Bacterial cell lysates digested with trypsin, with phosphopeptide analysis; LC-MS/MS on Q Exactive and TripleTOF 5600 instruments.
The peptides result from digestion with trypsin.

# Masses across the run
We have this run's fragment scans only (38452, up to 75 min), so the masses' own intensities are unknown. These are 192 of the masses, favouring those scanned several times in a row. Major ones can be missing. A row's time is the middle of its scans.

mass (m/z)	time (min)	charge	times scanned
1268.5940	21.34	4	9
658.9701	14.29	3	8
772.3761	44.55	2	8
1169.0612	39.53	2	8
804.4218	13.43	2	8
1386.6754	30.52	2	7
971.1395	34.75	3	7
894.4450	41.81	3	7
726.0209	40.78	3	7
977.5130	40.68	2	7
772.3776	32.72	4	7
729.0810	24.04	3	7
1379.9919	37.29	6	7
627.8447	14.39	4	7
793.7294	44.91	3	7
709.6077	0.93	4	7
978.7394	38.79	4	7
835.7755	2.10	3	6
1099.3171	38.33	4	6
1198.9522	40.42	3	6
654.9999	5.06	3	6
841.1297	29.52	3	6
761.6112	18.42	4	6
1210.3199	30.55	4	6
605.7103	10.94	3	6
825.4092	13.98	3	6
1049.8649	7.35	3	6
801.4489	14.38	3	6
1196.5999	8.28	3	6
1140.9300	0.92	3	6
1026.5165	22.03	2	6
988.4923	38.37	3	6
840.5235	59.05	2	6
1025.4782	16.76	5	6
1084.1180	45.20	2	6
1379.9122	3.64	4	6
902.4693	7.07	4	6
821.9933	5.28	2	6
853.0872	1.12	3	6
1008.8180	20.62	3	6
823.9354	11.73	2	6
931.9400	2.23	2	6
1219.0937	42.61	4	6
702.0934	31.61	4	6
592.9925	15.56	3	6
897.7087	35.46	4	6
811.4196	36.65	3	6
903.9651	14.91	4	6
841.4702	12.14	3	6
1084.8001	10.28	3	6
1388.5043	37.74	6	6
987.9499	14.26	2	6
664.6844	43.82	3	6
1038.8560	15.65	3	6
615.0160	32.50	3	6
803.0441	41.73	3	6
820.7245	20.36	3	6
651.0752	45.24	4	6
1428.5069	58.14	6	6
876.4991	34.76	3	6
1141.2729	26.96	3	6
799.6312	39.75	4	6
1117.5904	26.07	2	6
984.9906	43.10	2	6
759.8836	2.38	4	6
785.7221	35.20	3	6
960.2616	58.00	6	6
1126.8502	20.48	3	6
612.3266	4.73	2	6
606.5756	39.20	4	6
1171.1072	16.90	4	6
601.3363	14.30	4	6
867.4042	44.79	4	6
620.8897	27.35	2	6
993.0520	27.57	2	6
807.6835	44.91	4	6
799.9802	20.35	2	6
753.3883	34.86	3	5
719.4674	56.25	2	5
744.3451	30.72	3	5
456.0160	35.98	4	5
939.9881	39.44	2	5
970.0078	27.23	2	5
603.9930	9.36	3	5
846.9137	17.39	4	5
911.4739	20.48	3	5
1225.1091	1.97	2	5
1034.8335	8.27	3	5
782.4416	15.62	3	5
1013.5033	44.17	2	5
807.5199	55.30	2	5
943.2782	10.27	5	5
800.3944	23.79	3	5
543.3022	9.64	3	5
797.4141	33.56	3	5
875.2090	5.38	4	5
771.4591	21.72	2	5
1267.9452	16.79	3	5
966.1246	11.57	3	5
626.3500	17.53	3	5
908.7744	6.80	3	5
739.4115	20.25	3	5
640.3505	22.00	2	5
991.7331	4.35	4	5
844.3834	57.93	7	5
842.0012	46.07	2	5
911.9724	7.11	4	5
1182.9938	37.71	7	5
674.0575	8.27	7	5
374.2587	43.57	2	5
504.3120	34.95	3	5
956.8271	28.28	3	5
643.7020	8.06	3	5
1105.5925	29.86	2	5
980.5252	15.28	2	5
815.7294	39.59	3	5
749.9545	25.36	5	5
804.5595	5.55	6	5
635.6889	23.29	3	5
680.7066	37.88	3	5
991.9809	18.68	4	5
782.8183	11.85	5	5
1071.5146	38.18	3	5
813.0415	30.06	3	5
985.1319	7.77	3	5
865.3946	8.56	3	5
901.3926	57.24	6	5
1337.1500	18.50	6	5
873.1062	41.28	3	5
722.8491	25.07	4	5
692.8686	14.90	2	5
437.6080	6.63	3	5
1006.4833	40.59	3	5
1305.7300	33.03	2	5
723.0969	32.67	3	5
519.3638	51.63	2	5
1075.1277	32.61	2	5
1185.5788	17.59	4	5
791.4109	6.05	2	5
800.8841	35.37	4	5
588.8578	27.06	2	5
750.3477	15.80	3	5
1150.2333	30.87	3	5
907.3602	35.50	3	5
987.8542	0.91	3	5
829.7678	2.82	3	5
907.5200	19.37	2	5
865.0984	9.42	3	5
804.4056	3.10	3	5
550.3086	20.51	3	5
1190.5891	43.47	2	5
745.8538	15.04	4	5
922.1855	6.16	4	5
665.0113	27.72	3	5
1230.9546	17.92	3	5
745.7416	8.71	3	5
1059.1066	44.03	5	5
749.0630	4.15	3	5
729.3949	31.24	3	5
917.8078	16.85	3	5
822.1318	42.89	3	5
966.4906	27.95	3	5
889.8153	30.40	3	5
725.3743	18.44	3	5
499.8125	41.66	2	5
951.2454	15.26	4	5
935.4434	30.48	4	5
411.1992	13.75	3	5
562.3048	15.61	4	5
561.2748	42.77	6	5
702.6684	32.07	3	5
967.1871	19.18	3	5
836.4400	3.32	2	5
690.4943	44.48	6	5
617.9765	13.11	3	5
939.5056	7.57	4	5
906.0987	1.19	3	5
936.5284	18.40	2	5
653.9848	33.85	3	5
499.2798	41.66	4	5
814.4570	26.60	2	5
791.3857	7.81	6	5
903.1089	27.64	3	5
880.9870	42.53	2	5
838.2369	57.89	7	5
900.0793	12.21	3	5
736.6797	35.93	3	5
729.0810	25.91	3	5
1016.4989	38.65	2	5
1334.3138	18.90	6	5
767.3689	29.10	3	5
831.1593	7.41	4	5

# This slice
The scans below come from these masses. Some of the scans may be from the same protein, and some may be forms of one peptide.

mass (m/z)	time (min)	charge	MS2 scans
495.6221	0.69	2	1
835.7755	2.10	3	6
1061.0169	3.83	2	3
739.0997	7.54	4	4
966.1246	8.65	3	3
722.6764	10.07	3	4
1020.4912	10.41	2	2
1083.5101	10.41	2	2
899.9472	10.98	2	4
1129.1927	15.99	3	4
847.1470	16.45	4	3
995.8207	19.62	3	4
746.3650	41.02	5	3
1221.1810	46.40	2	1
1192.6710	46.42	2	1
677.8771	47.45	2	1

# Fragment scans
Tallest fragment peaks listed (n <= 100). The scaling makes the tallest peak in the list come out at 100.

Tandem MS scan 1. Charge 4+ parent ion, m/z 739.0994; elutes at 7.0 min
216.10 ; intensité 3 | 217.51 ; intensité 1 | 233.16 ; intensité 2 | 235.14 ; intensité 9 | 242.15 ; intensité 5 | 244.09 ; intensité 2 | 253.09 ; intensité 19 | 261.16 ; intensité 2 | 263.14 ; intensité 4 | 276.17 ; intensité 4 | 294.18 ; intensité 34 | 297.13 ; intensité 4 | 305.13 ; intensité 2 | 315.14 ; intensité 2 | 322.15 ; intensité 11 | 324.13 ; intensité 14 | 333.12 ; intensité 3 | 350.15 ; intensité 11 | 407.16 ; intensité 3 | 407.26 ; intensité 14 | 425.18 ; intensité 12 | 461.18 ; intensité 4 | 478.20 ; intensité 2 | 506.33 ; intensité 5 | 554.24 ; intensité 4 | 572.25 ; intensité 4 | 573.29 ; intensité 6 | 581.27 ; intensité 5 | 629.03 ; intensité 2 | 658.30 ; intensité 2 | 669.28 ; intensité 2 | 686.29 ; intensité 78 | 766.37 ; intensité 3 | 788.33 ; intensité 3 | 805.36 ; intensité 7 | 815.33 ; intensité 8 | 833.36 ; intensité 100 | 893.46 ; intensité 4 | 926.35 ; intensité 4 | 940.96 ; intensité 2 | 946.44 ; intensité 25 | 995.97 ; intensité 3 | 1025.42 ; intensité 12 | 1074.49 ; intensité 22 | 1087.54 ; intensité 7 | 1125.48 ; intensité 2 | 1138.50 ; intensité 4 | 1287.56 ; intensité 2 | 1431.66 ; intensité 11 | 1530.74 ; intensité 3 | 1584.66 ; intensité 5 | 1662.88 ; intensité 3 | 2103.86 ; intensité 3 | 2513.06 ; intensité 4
Best hit: DHATFNFLQWYVSEQH(cam)EEEVLFK (likely)
Assigned peaks: b7 833.36, b6 686.29, y2 294.18, b8 946.44, b9 1074.49, b2 253.09, y3 407.26, b3 324.13, b4 425.18, int(WY) 350.15, y11 1431.66, int(WY-28) 322.15, int(YV-28) 235.14, b7-18 815.33, y8 1087.54, a7 805.36, y4 506.33, int(LQ) 242.15, b5 572.25, b5-18 554.24, y7 893.46, y2-18 276.17, int(YV) 263.14, b4-18 407.16, y12 1530.74, y15-17^2 995.97, int(FL-28) 233.16, int(QW) 315.14, int(FL) 261.16, int(QWY) 478.20

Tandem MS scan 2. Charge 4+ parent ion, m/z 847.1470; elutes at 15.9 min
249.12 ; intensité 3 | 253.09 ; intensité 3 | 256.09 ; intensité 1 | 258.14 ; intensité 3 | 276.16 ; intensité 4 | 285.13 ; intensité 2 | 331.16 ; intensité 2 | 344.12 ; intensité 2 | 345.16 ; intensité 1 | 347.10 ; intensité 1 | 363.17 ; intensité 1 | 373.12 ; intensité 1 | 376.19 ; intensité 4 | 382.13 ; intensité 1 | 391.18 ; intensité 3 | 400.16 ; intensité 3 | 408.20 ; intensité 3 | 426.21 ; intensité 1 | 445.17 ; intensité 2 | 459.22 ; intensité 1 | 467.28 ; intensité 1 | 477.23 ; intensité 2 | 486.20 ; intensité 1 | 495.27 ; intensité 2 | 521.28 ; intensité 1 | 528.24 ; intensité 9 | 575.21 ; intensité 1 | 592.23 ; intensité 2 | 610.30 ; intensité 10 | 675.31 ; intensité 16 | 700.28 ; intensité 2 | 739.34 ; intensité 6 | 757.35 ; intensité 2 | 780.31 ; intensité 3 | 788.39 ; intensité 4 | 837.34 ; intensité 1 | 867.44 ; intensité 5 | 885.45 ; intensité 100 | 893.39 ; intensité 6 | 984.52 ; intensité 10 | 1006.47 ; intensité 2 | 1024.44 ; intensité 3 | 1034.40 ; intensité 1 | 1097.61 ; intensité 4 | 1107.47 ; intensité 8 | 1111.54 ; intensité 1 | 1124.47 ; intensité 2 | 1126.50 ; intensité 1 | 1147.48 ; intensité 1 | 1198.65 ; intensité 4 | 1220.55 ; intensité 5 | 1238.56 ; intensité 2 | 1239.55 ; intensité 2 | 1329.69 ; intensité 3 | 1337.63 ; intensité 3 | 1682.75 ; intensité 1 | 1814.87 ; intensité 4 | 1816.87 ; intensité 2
Best hit: DIFTNNDC(cam)AIGNVHPC(cam)DIMTLVPIFHDEK (near certain)
Assigned peaks: y7 885.45, y5 675.31, int(PIFHD) 610.30, y8 984.52, y4 528.24, int(PIFHDE) 739.34, y7-18 867.44, y15 1814.87, b3 376.19, y10 1198.65, y6 788.39, y2 276.16, y9 1097.61, int(FHD) 400.16, int(GNVH) 408.20, y3 391.18, y2-18 258.14, int(HD) 253.09, int(FT) 249.12, y11 1329.69, int(PIFH) 495.27, int(FH) 285.13, int(TNND) 445.17, b4 477.23, int(NND) 344.12, int(PC(cam)D) 373.12, int(C(cam)AI) 345.16, int(DC(cam)A) 347.10, int(HDE) 382.13, b4-18 459.22, y19^2 1111.54, int(PC(cam)DI) 486.20, b9-17 1034.40, int(FTN) 363.17

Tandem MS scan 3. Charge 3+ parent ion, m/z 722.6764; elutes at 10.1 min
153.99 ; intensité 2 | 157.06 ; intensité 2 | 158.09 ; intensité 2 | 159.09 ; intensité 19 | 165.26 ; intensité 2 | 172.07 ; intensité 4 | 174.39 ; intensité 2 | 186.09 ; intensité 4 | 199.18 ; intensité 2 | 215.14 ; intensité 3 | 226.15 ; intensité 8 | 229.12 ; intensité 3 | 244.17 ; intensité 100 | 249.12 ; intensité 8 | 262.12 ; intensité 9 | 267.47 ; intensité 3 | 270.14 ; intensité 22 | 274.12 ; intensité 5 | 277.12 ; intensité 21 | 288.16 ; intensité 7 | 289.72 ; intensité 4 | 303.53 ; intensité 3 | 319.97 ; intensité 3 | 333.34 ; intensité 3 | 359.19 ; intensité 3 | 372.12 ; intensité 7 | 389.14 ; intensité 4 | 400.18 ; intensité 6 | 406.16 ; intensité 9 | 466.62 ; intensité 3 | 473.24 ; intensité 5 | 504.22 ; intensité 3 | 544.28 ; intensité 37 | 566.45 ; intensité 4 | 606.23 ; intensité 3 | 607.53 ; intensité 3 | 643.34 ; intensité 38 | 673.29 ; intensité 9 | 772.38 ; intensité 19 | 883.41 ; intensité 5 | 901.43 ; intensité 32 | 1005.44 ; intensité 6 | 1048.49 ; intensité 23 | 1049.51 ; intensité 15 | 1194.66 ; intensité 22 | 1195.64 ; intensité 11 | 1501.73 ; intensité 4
Best hit: WSDLGNFNALFEEVANDPK (near certain)
Assigned peaks: y2 244.17, y6 643.34, y5 544.28, y8 901.43, y9 1048.49, int(FE) 277.12, y7 772.38, imm W 159.09, int(FEE) 406.16, b6 673.29, int(NF) 262.12, int(FE-28) 249.12, y2-18 226.15, int(DLGN) 400.18, b9 1005.44, b2 274.12, y4 473.24, y8-18 883.41, b3 389.14, int(NA) 186.09, int(GN) 172.07, y3 359.19, int(DL) 229.12, int(NA-28) 158.09

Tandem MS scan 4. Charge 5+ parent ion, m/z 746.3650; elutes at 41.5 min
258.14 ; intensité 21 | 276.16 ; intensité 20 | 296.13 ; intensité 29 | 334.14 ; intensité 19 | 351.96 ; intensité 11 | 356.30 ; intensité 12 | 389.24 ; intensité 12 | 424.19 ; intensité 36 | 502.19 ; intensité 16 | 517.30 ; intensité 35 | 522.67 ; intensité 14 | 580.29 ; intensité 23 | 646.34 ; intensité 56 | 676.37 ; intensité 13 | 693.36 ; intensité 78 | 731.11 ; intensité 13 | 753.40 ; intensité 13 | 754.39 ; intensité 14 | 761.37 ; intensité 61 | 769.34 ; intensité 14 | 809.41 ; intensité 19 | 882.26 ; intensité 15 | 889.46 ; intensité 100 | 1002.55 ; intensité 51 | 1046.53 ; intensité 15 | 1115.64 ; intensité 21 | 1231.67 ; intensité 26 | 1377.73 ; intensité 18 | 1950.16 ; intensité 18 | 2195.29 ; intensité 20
Best hit: GVSAHQITTGEAC(cam)HLEASMIEGAFDLLKDEGALEK (very likely)
Assigned peaks: y8 889.46, b7 693.36, y7 761.37, y6 646.34, y9 1002.55, int(SAHQ) 424.19, y5 517.30, b6 580.29, y10 1115.64, y2-18 258.14, y2 276.16, y15-17^2 809.41, y12 1377.73, y14^2 753.40, y3 389.24

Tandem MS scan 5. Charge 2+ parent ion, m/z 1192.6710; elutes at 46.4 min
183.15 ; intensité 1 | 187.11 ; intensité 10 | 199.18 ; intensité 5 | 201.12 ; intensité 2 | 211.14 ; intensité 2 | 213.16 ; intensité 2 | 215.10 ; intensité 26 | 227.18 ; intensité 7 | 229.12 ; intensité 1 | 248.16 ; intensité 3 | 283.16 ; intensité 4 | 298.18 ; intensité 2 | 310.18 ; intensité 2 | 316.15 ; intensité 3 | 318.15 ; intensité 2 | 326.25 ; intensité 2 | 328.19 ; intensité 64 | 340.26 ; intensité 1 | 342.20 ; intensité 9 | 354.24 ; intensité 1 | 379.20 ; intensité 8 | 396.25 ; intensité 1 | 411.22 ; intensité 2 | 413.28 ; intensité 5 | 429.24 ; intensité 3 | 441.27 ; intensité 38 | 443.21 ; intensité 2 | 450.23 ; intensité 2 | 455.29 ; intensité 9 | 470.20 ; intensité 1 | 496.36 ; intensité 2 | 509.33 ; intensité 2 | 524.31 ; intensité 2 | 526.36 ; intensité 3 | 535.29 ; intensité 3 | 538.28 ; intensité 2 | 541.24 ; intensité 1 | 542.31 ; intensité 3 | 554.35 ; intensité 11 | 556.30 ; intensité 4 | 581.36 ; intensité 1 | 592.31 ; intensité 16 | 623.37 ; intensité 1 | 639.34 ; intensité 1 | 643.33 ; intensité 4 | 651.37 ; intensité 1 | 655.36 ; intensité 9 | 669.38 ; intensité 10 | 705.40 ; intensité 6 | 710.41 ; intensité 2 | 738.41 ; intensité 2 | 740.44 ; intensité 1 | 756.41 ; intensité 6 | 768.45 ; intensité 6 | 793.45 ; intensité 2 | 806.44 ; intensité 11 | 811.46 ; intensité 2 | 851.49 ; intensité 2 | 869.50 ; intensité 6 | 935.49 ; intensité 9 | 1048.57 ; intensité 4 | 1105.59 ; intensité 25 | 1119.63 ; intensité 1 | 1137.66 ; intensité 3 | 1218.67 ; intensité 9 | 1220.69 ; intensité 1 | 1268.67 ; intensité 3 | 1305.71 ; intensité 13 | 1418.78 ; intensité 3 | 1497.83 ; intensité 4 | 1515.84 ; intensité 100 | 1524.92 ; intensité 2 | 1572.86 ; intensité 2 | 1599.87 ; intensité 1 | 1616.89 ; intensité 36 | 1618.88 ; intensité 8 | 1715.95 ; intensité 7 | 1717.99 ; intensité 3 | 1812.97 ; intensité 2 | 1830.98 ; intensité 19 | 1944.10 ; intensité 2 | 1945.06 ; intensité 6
Best hit: DVLLLDVTPLSLGIETLGGVMTK (near certain)
Assigned peaks: y15 1515.84, b3 328.19, b4 441.27, y16 1616.89, b2 215.10, y11 1105.59, y18 1830.98, y6 592.31, y13 1305.71, b5 554.35, y8 806.44, a2 187.11, b6 669.38, y9 935.49, y12 1218.67, int(LLD) 342.20, int(LLLD) 455.29, y3 379.20, y17 1715.95, int(LL) 227.18, y7 705.40, b8 869.50, b7 768.45, a4 413.28, int(LL-28) 199.18, y15-18 1497.83, y10 1048.57, int(DVT) 316.15, a5 526.36, y2 248.16, y5 535.29, y14 1418.78, int(VLL) 326.25, b8-18 851.49, int(VL) 213.16, b3-18 310.18, int(VT) 201.12, int(PL) 211.14, y18-18 1812.97, int(VTP) 298.18, b6-18 651.37, int(PL-28) 183.15, int(LD) 229.12, y16-17 1599.87, int(LLL) 340.26, int(PLSLGI) 581.36

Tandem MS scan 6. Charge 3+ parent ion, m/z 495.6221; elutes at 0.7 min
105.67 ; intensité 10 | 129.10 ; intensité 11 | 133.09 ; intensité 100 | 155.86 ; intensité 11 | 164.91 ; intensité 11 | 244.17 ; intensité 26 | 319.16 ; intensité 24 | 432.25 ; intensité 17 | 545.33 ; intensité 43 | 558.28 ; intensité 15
Best hit: LNAMGAVGLILLGDK (very likely)
Assigned peaks: y5 545.33, y3 319.16, y4 432.25, b6 558.28, y1-18 129.10

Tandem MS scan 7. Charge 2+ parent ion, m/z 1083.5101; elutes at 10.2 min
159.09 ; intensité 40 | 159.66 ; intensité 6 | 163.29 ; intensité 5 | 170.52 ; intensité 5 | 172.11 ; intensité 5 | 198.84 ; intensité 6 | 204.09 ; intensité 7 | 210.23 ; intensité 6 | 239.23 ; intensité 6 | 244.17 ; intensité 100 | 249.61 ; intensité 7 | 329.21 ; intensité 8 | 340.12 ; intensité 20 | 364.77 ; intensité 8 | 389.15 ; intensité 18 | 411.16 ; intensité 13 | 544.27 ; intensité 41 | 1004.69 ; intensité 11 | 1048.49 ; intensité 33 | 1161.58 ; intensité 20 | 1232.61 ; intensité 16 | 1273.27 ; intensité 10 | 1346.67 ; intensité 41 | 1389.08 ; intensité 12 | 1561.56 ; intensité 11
Same neutral mass as scan 3, in a different charge state and at about the same time. Recurring here: scan 3's b3, y2, y5 and y9.
Best hit: WSDLGNFNALFEEVANDPK (very likely)
Assigned peaks: y2 244.17, y5 544.27, imm W 159.09, y9 1048.49, y10 1161.58, b3 389.15, y11 1232.61

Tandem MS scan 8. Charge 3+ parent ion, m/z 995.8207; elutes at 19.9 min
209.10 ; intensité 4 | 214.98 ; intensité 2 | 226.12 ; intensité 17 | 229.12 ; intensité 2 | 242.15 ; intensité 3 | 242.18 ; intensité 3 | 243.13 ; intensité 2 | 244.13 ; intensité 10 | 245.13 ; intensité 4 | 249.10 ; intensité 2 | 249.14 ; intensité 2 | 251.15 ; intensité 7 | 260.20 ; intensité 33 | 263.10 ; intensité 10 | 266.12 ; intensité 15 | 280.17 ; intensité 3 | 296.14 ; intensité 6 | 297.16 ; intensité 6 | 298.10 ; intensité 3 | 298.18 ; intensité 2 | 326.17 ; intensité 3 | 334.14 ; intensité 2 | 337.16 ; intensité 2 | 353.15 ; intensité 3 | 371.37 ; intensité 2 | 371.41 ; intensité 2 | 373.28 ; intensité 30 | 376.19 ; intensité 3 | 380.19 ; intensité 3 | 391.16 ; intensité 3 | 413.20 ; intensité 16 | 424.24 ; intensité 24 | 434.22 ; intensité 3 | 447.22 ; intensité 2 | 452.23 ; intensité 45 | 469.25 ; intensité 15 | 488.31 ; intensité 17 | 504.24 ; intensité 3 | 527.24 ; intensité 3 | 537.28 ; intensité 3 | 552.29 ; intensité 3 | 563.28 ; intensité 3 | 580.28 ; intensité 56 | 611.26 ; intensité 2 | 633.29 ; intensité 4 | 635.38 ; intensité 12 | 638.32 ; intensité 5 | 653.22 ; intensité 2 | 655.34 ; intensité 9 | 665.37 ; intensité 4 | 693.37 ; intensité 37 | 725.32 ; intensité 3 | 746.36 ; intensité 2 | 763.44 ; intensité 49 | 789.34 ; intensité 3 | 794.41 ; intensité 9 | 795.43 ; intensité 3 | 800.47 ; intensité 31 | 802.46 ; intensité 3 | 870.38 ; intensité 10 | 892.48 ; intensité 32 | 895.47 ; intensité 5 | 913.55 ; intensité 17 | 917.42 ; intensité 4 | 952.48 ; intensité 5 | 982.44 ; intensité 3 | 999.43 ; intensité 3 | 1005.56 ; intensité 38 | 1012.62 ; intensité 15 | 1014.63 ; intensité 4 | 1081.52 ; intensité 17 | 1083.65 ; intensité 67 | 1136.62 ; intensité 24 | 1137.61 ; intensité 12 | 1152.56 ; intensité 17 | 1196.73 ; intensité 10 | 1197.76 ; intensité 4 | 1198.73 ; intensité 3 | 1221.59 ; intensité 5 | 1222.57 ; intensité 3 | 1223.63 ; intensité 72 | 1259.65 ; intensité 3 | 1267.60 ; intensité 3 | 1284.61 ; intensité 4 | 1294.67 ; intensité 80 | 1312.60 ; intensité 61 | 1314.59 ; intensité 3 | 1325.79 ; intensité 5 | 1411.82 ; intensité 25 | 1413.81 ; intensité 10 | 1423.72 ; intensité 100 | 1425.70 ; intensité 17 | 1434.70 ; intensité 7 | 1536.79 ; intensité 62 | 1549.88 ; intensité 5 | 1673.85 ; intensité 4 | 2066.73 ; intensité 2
Against scan 4, this peptide measures about 742.35 Da lighter. Shared peaks include scan 4's b6 and b7. Moved by the same mass: that scan's y9 to 260.20 (y2 here), y10 to 373.28 (y3 here), y12 to 635.38 (y5 here).
Best hit: GVSAHQITTGEAC(cam)HLEASMIEGAFDLLK (near certain)
Assigned peaks: y13 1423.72, y12 1294.67, y11 1223.63, y14 1536.79, b13 1312.60, b6 580.28, y7 763.44, b5 452.23, y9 1005.56, b7 693.37, y2 260.20, y8 892.48, y3 373.28, b11 1081.52, b12 1152.56, y4 488.31, b3-18 226.12, int(HQ) 266.12, y5 635.38, b3 244.13, int(FD) 263.10, b8 794.41, int(HL) 251.15, int(SAH) 296.14, b4-18 297.16, b10 952.48, b9 895.47, int(AH) 209.10, int(MI) 245.13, a7 665.37, y15 1673.85, a13 1284.61, b5-18 434.22, b19-17^2 982.44, int(FDL) 376.19, a6 552.29, int(QI) 242.15, int(C(cam)H) 298.10, int(HLE) 380.19, int(GAFD) 391.16, int(LE) 243.13, int(DL) 229.12, int(AFDL) 447.22, int(AHQ) 337.16
Further peaks fit a co-eluting peptide: SPLDNKPFEEYLHSQIAVIGENILVR (3+, m/z 994.53): b3 298.18, b4 413.20, b5 527.24, b6 655.34, y8 913.55, y9 1012.62, y10 1083.65, y11 1196.73, y13 1411.82

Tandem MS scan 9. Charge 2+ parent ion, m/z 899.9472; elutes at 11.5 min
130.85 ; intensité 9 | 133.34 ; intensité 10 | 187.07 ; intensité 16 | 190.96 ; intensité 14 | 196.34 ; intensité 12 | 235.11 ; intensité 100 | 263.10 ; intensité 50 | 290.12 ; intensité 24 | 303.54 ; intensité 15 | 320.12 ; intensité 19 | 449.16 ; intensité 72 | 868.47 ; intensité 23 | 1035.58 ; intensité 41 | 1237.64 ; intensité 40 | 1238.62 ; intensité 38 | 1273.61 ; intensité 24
Best hit: DFGEIAMLNC(cam)QLLFK (very likely)
Assigned peaks: a2 235.11, b4 449.16, b2 263.10, y8 1035.58, y10 1237.64, b3 320.12, int(GE) 187.07

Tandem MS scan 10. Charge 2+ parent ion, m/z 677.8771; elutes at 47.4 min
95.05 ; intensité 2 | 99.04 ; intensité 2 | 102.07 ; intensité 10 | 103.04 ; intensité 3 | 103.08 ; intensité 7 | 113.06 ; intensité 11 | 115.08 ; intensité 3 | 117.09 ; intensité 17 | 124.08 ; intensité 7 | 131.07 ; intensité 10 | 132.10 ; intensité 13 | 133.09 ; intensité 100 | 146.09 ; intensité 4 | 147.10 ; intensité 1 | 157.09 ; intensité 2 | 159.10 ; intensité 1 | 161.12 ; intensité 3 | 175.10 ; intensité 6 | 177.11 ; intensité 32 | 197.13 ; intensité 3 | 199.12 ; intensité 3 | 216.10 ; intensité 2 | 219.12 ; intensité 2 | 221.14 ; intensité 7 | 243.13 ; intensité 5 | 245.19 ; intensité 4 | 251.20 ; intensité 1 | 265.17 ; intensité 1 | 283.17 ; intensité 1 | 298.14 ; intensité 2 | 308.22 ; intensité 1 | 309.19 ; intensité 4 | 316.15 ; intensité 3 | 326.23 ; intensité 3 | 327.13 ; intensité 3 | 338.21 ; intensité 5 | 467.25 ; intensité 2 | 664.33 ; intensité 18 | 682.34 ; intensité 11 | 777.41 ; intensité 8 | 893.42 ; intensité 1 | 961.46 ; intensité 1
Best hit: (pyro)-QILENTIDSLIL (very likely)
Assigned peaks: b6-18 664.33, y1 132.10, b6 682.34, b7-18 777.41, b3 338.21, y2 245.19, a2 197.13, b4 467.25

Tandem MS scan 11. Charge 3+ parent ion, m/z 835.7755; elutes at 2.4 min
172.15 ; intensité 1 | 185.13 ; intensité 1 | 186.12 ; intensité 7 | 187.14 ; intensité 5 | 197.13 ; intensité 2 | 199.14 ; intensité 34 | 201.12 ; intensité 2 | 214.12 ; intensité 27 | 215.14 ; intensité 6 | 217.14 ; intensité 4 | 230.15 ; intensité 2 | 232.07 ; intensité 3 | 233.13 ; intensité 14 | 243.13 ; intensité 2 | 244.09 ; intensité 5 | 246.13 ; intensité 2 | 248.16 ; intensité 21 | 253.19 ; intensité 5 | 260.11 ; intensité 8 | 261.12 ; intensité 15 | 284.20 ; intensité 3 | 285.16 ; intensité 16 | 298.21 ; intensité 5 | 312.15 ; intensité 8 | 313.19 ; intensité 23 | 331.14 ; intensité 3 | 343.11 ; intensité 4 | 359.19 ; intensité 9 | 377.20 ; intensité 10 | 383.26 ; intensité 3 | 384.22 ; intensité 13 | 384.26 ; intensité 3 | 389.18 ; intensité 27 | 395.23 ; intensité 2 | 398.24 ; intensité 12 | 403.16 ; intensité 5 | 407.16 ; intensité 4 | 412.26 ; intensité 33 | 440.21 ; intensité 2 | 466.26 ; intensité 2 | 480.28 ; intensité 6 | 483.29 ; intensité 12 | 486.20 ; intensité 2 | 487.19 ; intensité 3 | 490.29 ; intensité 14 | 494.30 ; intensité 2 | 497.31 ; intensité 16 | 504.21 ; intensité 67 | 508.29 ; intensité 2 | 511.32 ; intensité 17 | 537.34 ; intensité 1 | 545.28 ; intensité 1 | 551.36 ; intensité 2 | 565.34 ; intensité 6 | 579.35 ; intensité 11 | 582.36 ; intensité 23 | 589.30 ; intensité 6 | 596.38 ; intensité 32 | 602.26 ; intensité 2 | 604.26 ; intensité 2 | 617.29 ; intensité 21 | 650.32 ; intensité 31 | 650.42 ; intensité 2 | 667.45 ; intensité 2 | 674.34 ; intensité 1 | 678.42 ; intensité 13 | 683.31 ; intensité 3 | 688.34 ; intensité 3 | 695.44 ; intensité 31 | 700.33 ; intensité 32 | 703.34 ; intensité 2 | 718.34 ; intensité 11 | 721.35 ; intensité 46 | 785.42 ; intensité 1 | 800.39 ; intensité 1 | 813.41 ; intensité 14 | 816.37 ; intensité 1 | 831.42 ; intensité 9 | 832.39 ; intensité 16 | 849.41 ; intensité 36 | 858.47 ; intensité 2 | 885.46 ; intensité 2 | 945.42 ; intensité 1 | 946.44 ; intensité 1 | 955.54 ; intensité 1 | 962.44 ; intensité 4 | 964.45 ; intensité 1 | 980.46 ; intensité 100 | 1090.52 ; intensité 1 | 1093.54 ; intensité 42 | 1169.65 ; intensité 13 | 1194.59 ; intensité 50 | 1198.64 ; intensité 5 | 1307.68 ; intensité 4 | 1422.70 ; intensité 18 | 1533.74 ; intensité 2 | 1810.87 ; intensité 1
Best hit: VVVNVALPYQDLTIMQAC(cam)LETK (near certain)
Assigned peaks: y8 980.46, int(PYQD) 504.21, y10 1194.59, y6 721.35, y9 1093.54, y7 849.41, b2 199.14, b4 412.26, y5 650.32, b7 695.44, int(VN) 214.12, int(PYQ) 389.18, b6 582.36, int(VVN) 313.19, int(PYQDL) 617.29, y2 248.16, y12 1422.70, b5 511.32, y7-17 832.39, int(NVA) 285.16, int(PY) 261.12, int(PY-28) 233.13, y4 490.29, int(VNVA) 384.22, b7-17 678.42, int(NVAL) 398.24, int(PYQDLT) 718.34, y3 377.20, y3-18 359.19, int(MQ) 260.11, int(VN-28) 186.12, b6-17 565.34, int(LT) 215.14, int(C(cam)LE) 403.16, b3 298.21, int(QD) 244.09, int(LT-28) 187.14, b11 1198.64, int(YQD) 407.16, y8-18 962.44, y11 1307.68, a4 384.26, int(VAL) 284.20, int(AC(cam)) 232.07, int(MQA) 331.14, b5-17 494.30, a7 667.45, int(LT-18) 197.13, y2-18 230.15, y13-17 1533.74, b4-17 395.23, y6-18 703.34, int(LE) 243.13, y15 1810.87, int(AL) 185.13

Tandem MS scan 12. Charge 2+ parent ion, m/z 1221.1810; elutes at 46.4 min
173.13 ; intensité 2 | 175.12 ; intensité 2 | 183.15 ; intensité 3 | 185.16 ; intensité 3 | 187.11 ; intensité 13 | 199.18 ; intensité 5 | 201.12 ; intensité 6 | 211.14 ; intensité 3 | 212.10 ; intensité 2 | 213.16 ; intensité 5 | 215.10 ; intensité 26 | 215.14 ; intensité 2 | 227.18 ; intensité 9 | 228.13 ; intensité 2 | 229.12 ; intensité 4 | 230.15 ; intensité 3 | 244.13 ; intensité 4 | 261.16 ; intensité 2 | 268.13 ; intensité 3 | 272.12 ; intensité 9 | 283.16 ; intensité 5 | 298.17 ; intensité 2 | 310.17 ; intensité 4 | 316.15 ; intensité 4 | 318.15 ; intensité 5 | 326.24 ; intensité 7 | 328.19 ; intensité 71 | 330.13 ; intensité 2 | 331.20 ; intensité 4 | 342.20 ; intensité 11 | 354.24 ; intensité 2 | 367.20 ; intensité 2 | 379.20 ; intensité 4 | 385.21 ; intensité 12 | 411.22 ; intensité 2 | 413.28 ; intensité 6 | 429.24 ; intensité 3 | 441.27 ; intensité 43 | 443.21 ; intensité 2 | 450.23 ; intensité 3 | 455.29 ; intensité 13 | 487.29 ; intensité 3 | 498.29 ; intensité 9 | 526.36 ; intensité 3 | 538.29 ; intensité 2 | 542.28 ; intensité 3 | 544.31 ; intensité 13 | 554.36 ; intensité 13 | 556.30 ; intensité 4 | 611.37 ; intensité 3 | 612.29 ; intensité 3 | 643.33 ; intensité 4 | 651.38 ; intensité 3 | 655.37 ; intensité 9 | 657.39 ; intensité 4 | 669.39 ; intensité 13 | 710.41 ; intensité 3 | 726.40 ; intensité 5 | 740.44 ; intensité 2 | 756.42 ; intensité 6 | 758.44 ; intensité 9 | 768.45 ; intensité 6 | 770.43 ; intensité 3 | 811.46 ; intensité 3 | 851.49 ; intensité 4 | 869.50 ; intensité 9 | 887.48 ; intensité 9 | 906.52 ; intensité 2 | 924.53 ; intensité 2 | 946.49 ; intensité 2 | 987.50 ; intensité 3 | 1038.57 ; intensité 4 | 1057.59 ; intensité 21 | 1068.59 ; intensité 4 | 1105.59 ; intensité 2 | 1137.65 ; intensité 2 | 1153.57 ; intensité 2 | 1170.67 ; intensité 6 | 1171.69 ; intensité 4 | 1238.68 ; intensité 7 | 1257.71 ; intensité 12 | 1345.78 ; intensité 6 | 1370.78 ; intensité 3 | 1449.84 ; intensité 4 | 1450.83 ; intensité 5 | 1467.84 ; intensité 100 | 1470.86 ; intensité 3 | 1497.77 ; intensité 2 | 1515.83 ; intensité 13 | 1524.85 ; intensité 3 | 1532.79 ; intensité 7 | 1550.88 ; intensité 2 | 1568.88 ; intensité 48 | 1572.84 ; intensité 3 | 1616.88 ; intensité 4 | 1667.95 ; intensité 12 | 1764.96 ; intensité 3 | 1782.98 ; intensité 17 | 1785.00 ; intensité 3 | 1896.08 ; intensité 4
Best hit: DVLLLDVTPLSLGIE(cam)TLGGVMTK (long shot) / DVLLLDVTPLSLGIETLGGVM(cam)TK (long shot)
These differ only in where the modification sits.
Assigned peaks (best match): b3 328.19, b4 441.27, b2 215.10, y20^2 1057.59, b6 669.39, a2 187.11, b5 554.36, int(LLLD) 455.29, int(LLD) 342.20, b8 869.50, int(VLL) 326.24, b7 768.45, a4 413.28, b3-18 310.17, int(DVT) 316.15, b8-18 851.49, y3 379.20, y2-18 230.15, a5 526.36, b6-18 651.38, int(VTP) 298.17, int(LGG) 228.13, y10 1105.59

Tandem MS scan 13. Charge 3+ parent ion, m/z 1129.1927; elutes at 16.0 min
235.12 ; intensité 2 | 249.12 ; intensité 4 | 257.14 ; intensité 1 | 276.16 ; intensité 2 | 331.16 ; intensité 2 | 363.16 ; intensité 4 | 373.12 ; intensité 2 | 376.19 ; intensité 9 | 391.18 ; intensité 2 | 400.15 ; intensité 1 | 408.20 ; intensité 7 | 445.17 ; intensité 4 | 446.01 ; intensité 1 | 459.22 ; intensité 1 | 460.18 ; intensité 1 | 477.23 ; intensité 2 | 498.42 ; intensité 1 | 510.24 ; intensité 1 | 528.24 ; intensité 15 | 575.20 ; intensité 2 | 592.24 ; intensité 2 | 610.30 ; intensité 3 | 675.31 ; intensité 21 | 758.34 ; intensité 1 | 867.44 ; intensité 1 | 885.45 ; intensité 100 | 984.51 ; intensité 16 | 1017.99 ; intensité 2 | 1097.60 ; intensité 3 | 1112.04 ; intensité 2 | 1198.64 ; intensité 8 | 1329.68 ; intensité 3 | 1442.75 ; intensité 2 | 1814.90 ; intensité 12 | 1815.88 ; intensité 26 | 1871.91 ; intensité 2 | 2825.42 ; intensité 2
The same neutral mass as scan 2, at another charge and at about the same time. The peaks in common include that scan's y3, y4, y5, y7, y8, y9, y10 and y11.
Best hit: DIFTNNDC(cam)AIGNVHPC(cam)DIMTLVPIFHDEK (very likely)
Assigned peaks: y7 885.45, y5 675.31, y8 984.51, y4 528.24, b3 376.19, y10 1198.64, int(GNVH) 408.20, int(TNND) 445.17, int(FT) 249.12, int(FTN) 363.16, y11 1329.68, y9 1097.60, int(PIFHD) 610.30, y2 276.16, int(PC(cam)D) 373.12, b4 477.23, int(HP) 235.12, y3 391.18, y7-18 867.44, b4-18 459.22

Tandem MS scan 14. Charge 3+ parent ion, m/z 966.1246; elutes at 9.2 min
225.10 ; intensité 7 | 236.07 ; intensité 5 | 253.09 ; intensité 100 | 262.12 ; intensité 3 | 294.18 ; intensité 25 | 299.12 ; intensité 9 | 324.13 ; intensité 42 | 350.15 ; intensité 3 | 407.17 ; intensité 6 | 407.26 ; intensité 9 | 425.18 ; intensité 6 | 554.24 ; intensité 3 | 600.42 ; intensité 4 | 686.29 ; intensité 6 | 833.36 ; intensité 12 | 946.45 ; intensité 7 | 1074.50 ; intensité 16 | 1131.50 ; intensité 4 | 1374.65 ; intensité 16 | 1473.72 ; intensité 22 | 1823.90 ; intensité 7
Best hit: DHATFNFLQWYVSEQHEEEVLFK (near certain)
Assigned peaks: b2 253.09, b3 324.13, y2 294.18, y12 1473.72, y11 1374.65, b9 1074.50, b7 833.36, y3 407.26, a2 225.10, b8 946.45, b4-18 407.17, b4 425.18, b6 686.29, b18^2 1131.50, b5-18 554.24, int(FN) 262.12

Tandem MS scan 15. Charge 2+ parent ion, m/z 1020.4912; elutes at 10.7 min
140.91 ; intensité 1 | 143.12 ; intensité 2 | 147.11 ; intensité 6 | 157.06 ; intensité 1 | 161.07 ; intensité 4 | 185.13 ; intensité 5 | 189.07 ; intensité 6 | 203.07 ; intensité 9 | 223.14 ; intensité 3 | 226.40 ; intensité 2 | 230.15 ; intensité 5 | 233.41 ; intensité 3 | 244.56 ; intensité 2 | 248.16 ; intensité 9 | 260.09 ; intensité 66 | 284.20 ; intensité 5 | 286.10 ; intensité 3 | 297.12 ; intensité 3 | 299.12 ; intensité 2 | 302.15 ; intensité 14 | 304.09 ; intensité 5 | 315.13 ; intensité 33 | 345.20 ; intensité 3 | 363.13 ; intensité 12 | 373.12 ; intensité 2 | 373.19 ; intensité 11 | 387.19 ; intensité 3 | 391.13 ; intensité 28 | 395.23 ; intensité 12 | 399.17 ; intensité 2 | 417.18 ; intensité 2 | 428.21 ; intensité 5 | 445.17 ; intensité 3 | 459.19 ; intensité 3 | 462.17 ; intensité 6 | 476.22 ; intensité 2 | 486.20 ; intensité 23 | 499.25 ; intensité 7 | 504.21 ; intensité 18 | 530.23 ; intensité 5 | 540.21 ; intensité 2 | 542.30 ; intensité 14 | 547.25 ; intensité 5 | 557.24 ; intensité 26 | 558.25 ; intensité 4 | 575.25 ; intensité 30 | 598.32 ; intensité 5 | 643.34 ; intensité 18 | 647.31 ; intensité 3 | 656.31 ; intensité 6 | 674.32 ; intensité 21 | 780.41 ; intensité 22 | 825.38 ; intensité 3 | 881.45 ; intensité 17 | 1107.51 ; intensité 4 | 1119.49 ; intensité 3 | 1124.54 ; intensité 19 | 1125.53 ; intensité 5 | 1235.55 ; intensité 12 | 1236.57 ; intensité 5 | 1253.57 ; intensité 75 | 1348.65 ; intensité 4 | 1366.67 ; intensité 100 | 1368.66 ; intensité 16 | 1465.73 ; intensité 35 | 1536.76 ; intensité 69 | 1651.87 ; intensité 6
Best hit: SDGMLAVIENETHTFFTK (near certain)
Assigned peaks: y11 1366.67, y10 1253.57, y13 1536.76, b3 260.09, y12 1465.73, b6 575.25, b4 391.13, b6-18 557.24, b5-18 486.20, y6 780.41, b7 674.32, y9 1124.54, y5 643.34, b5 504.21, y7 881.45, int(GML) 302.15, y4 542.30, y10-18 1235.55, a4 363.13, y3 395.23, int(GMLA) 373.19, y2 248.16, b2 203.07, int(GM) 189.07, y1 147.11, b7-18 656.31, int(LAV) 284.20, a6 547.25, int(DGM) 304.09, int(LA) 185.13, y2-18 230.15, y9-17 1107.51, int(GM-28) 161.07, y11-18 1348.65, int(DGML) 417.18, b4-18 373.12, a5 476.22

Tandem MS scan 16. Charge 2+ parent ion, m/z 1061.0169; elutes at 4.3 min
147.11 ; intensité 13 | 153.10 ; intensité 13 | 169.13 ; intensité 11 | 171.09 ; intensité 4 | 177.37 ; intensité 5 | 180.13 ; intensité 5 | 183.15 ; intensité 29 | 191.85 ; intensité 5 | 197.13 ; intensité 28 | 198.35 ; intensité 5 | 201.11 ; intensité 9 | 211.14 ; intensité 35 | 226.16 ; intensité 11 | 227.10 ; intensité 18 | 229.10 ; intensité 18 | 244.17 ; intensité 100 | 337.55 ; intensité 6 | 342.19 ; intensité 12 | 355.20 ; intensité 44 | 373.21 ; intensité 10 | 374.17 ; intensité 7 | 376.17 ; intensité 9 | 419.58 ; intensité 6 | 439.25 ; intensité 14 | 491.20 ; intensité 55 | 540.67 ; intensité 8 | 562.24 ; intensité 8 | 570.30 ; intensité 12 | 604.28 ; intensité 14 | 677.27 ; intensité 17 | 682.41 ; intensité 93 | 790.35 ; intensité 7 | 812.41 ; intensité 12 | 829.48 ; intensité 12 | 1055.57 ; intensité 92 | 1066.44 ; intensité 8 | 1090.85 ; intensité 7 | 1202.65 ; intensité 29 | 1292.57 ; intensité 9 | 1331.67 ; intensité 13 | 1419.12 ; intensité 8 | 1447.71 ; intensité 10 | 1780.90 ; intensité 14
Best hit: LPMFDADEFPEFPVIEPK (near certain)
Assigned peaks: y2 244.17, y6 682.41, y9 1055.57, int(PMFD) 491.20, y3-18 355.20, b2 211.14, a2 183.15, y10 1202.65, int(PV) 197.13, int(PM) 229.10, int(PE) 227.10, int(PVIE) 439.25, b5 604.28, y11 1331.67, y1 147.11, y7 829.48, b3 342.19, int(PEFPV) 570.30, y2-18 226.16, int(PV-28) 169.13, y3 373.21, int(PM-28) 201.11, b11 1292.57, int(PMF) 376.17, b9 1066.44, int(PMFDA) 562.24, b7 790.35, int(EFP) 374.17

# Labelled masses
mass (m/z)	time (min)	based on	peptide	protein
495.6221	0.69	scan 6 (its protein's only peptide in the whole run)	LNAMGAVGLILLGDK	ackA (rests on one peptide)
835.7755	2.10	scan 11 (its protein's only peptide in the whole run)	VVVNVALPYQDLTIMQAC(cam)LETK	Saccharopine dehydrogenase (A0A2A6UY84) (rests on one peptide)
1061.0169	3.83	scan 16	LPMFDADEFPEFPVIEPK	a variant or close relative of dnaN
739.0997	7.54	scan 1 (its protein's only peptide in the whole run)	DHATFNFLQWYVSEQH(cam)EEEVLFK (uncertain)	Ferritin (A0A0J8H1R0), if the peptide is right (rests on one peptide)
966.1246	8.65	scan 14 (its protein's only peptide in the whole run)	DHATFNFLQWYVSEQHEEEVLFK	Ferritin (A0A0J8H1R0) (rests on one peptide)
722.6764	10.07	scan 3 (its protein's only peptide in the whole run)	WSDLGNFNALFEEVANDPK	mannose-1-phosphate guanylyltransferase (A0AAE7TRU3) (rests on one peptide)
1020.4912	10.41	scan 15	SDGMLAVIENETHTFFTK	a variant or close relative of dnaN
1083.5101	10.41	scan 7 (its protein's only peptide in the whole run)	WSDLGNFNALFEEVANDPK	mannose-1-phosphate guanylyltransferase (A0AAE7TRU3) (rests on one peptide)
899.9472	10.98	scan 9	DFGEIAMLNC(cam)QLLFK	a variant or close relative of speE
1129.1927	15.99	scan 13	DIFTNNDC(cam)AIGNVHPC(cam)DIMTLVPIFHDEK	Acetone carboxylase subunit alpha (A0ABD6HIV7)
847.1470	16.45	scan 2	DIFTNNDC(cam)AIGNVHPC(cam)DIMTLVPIFHDEK	Acetone carboxylase subunit alpha (A0ABD6HIV7)
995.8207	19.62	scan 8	GVSAHQITTGEAC(cam)HLEASMIEGAFDLLK	hypB
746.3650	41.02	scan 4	GVSAHQITTGEAC(cam)HLEASMIEGAFDLLKDEGALEK	hypB
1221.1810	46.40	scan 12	DVLLLDVTPLSLGIE(cam)TLGGVMTK (only a guess)	dnaK, if the peptide is right
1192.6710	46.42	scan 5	DVLLLDVTPLSLGIETLGGVMTK	dnaK
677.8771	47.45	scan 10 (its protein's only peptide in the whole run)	(pyro)-QILENTIDSLIL	Purine-nucleoside phosphorylase (A0A7K1NZK8) (rests on one peptide)

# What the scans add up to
- Scans 4 and 8: 2 peptides of Hydrogenase/urease maturation factor HypB (hypB, O25560). These scans cover residues 94-128 of its 242 residues.
- Scans 15 and 16: 2 peptides of Beta sliding clamp (dnaN, Q9ZLX4) or of its close relatives.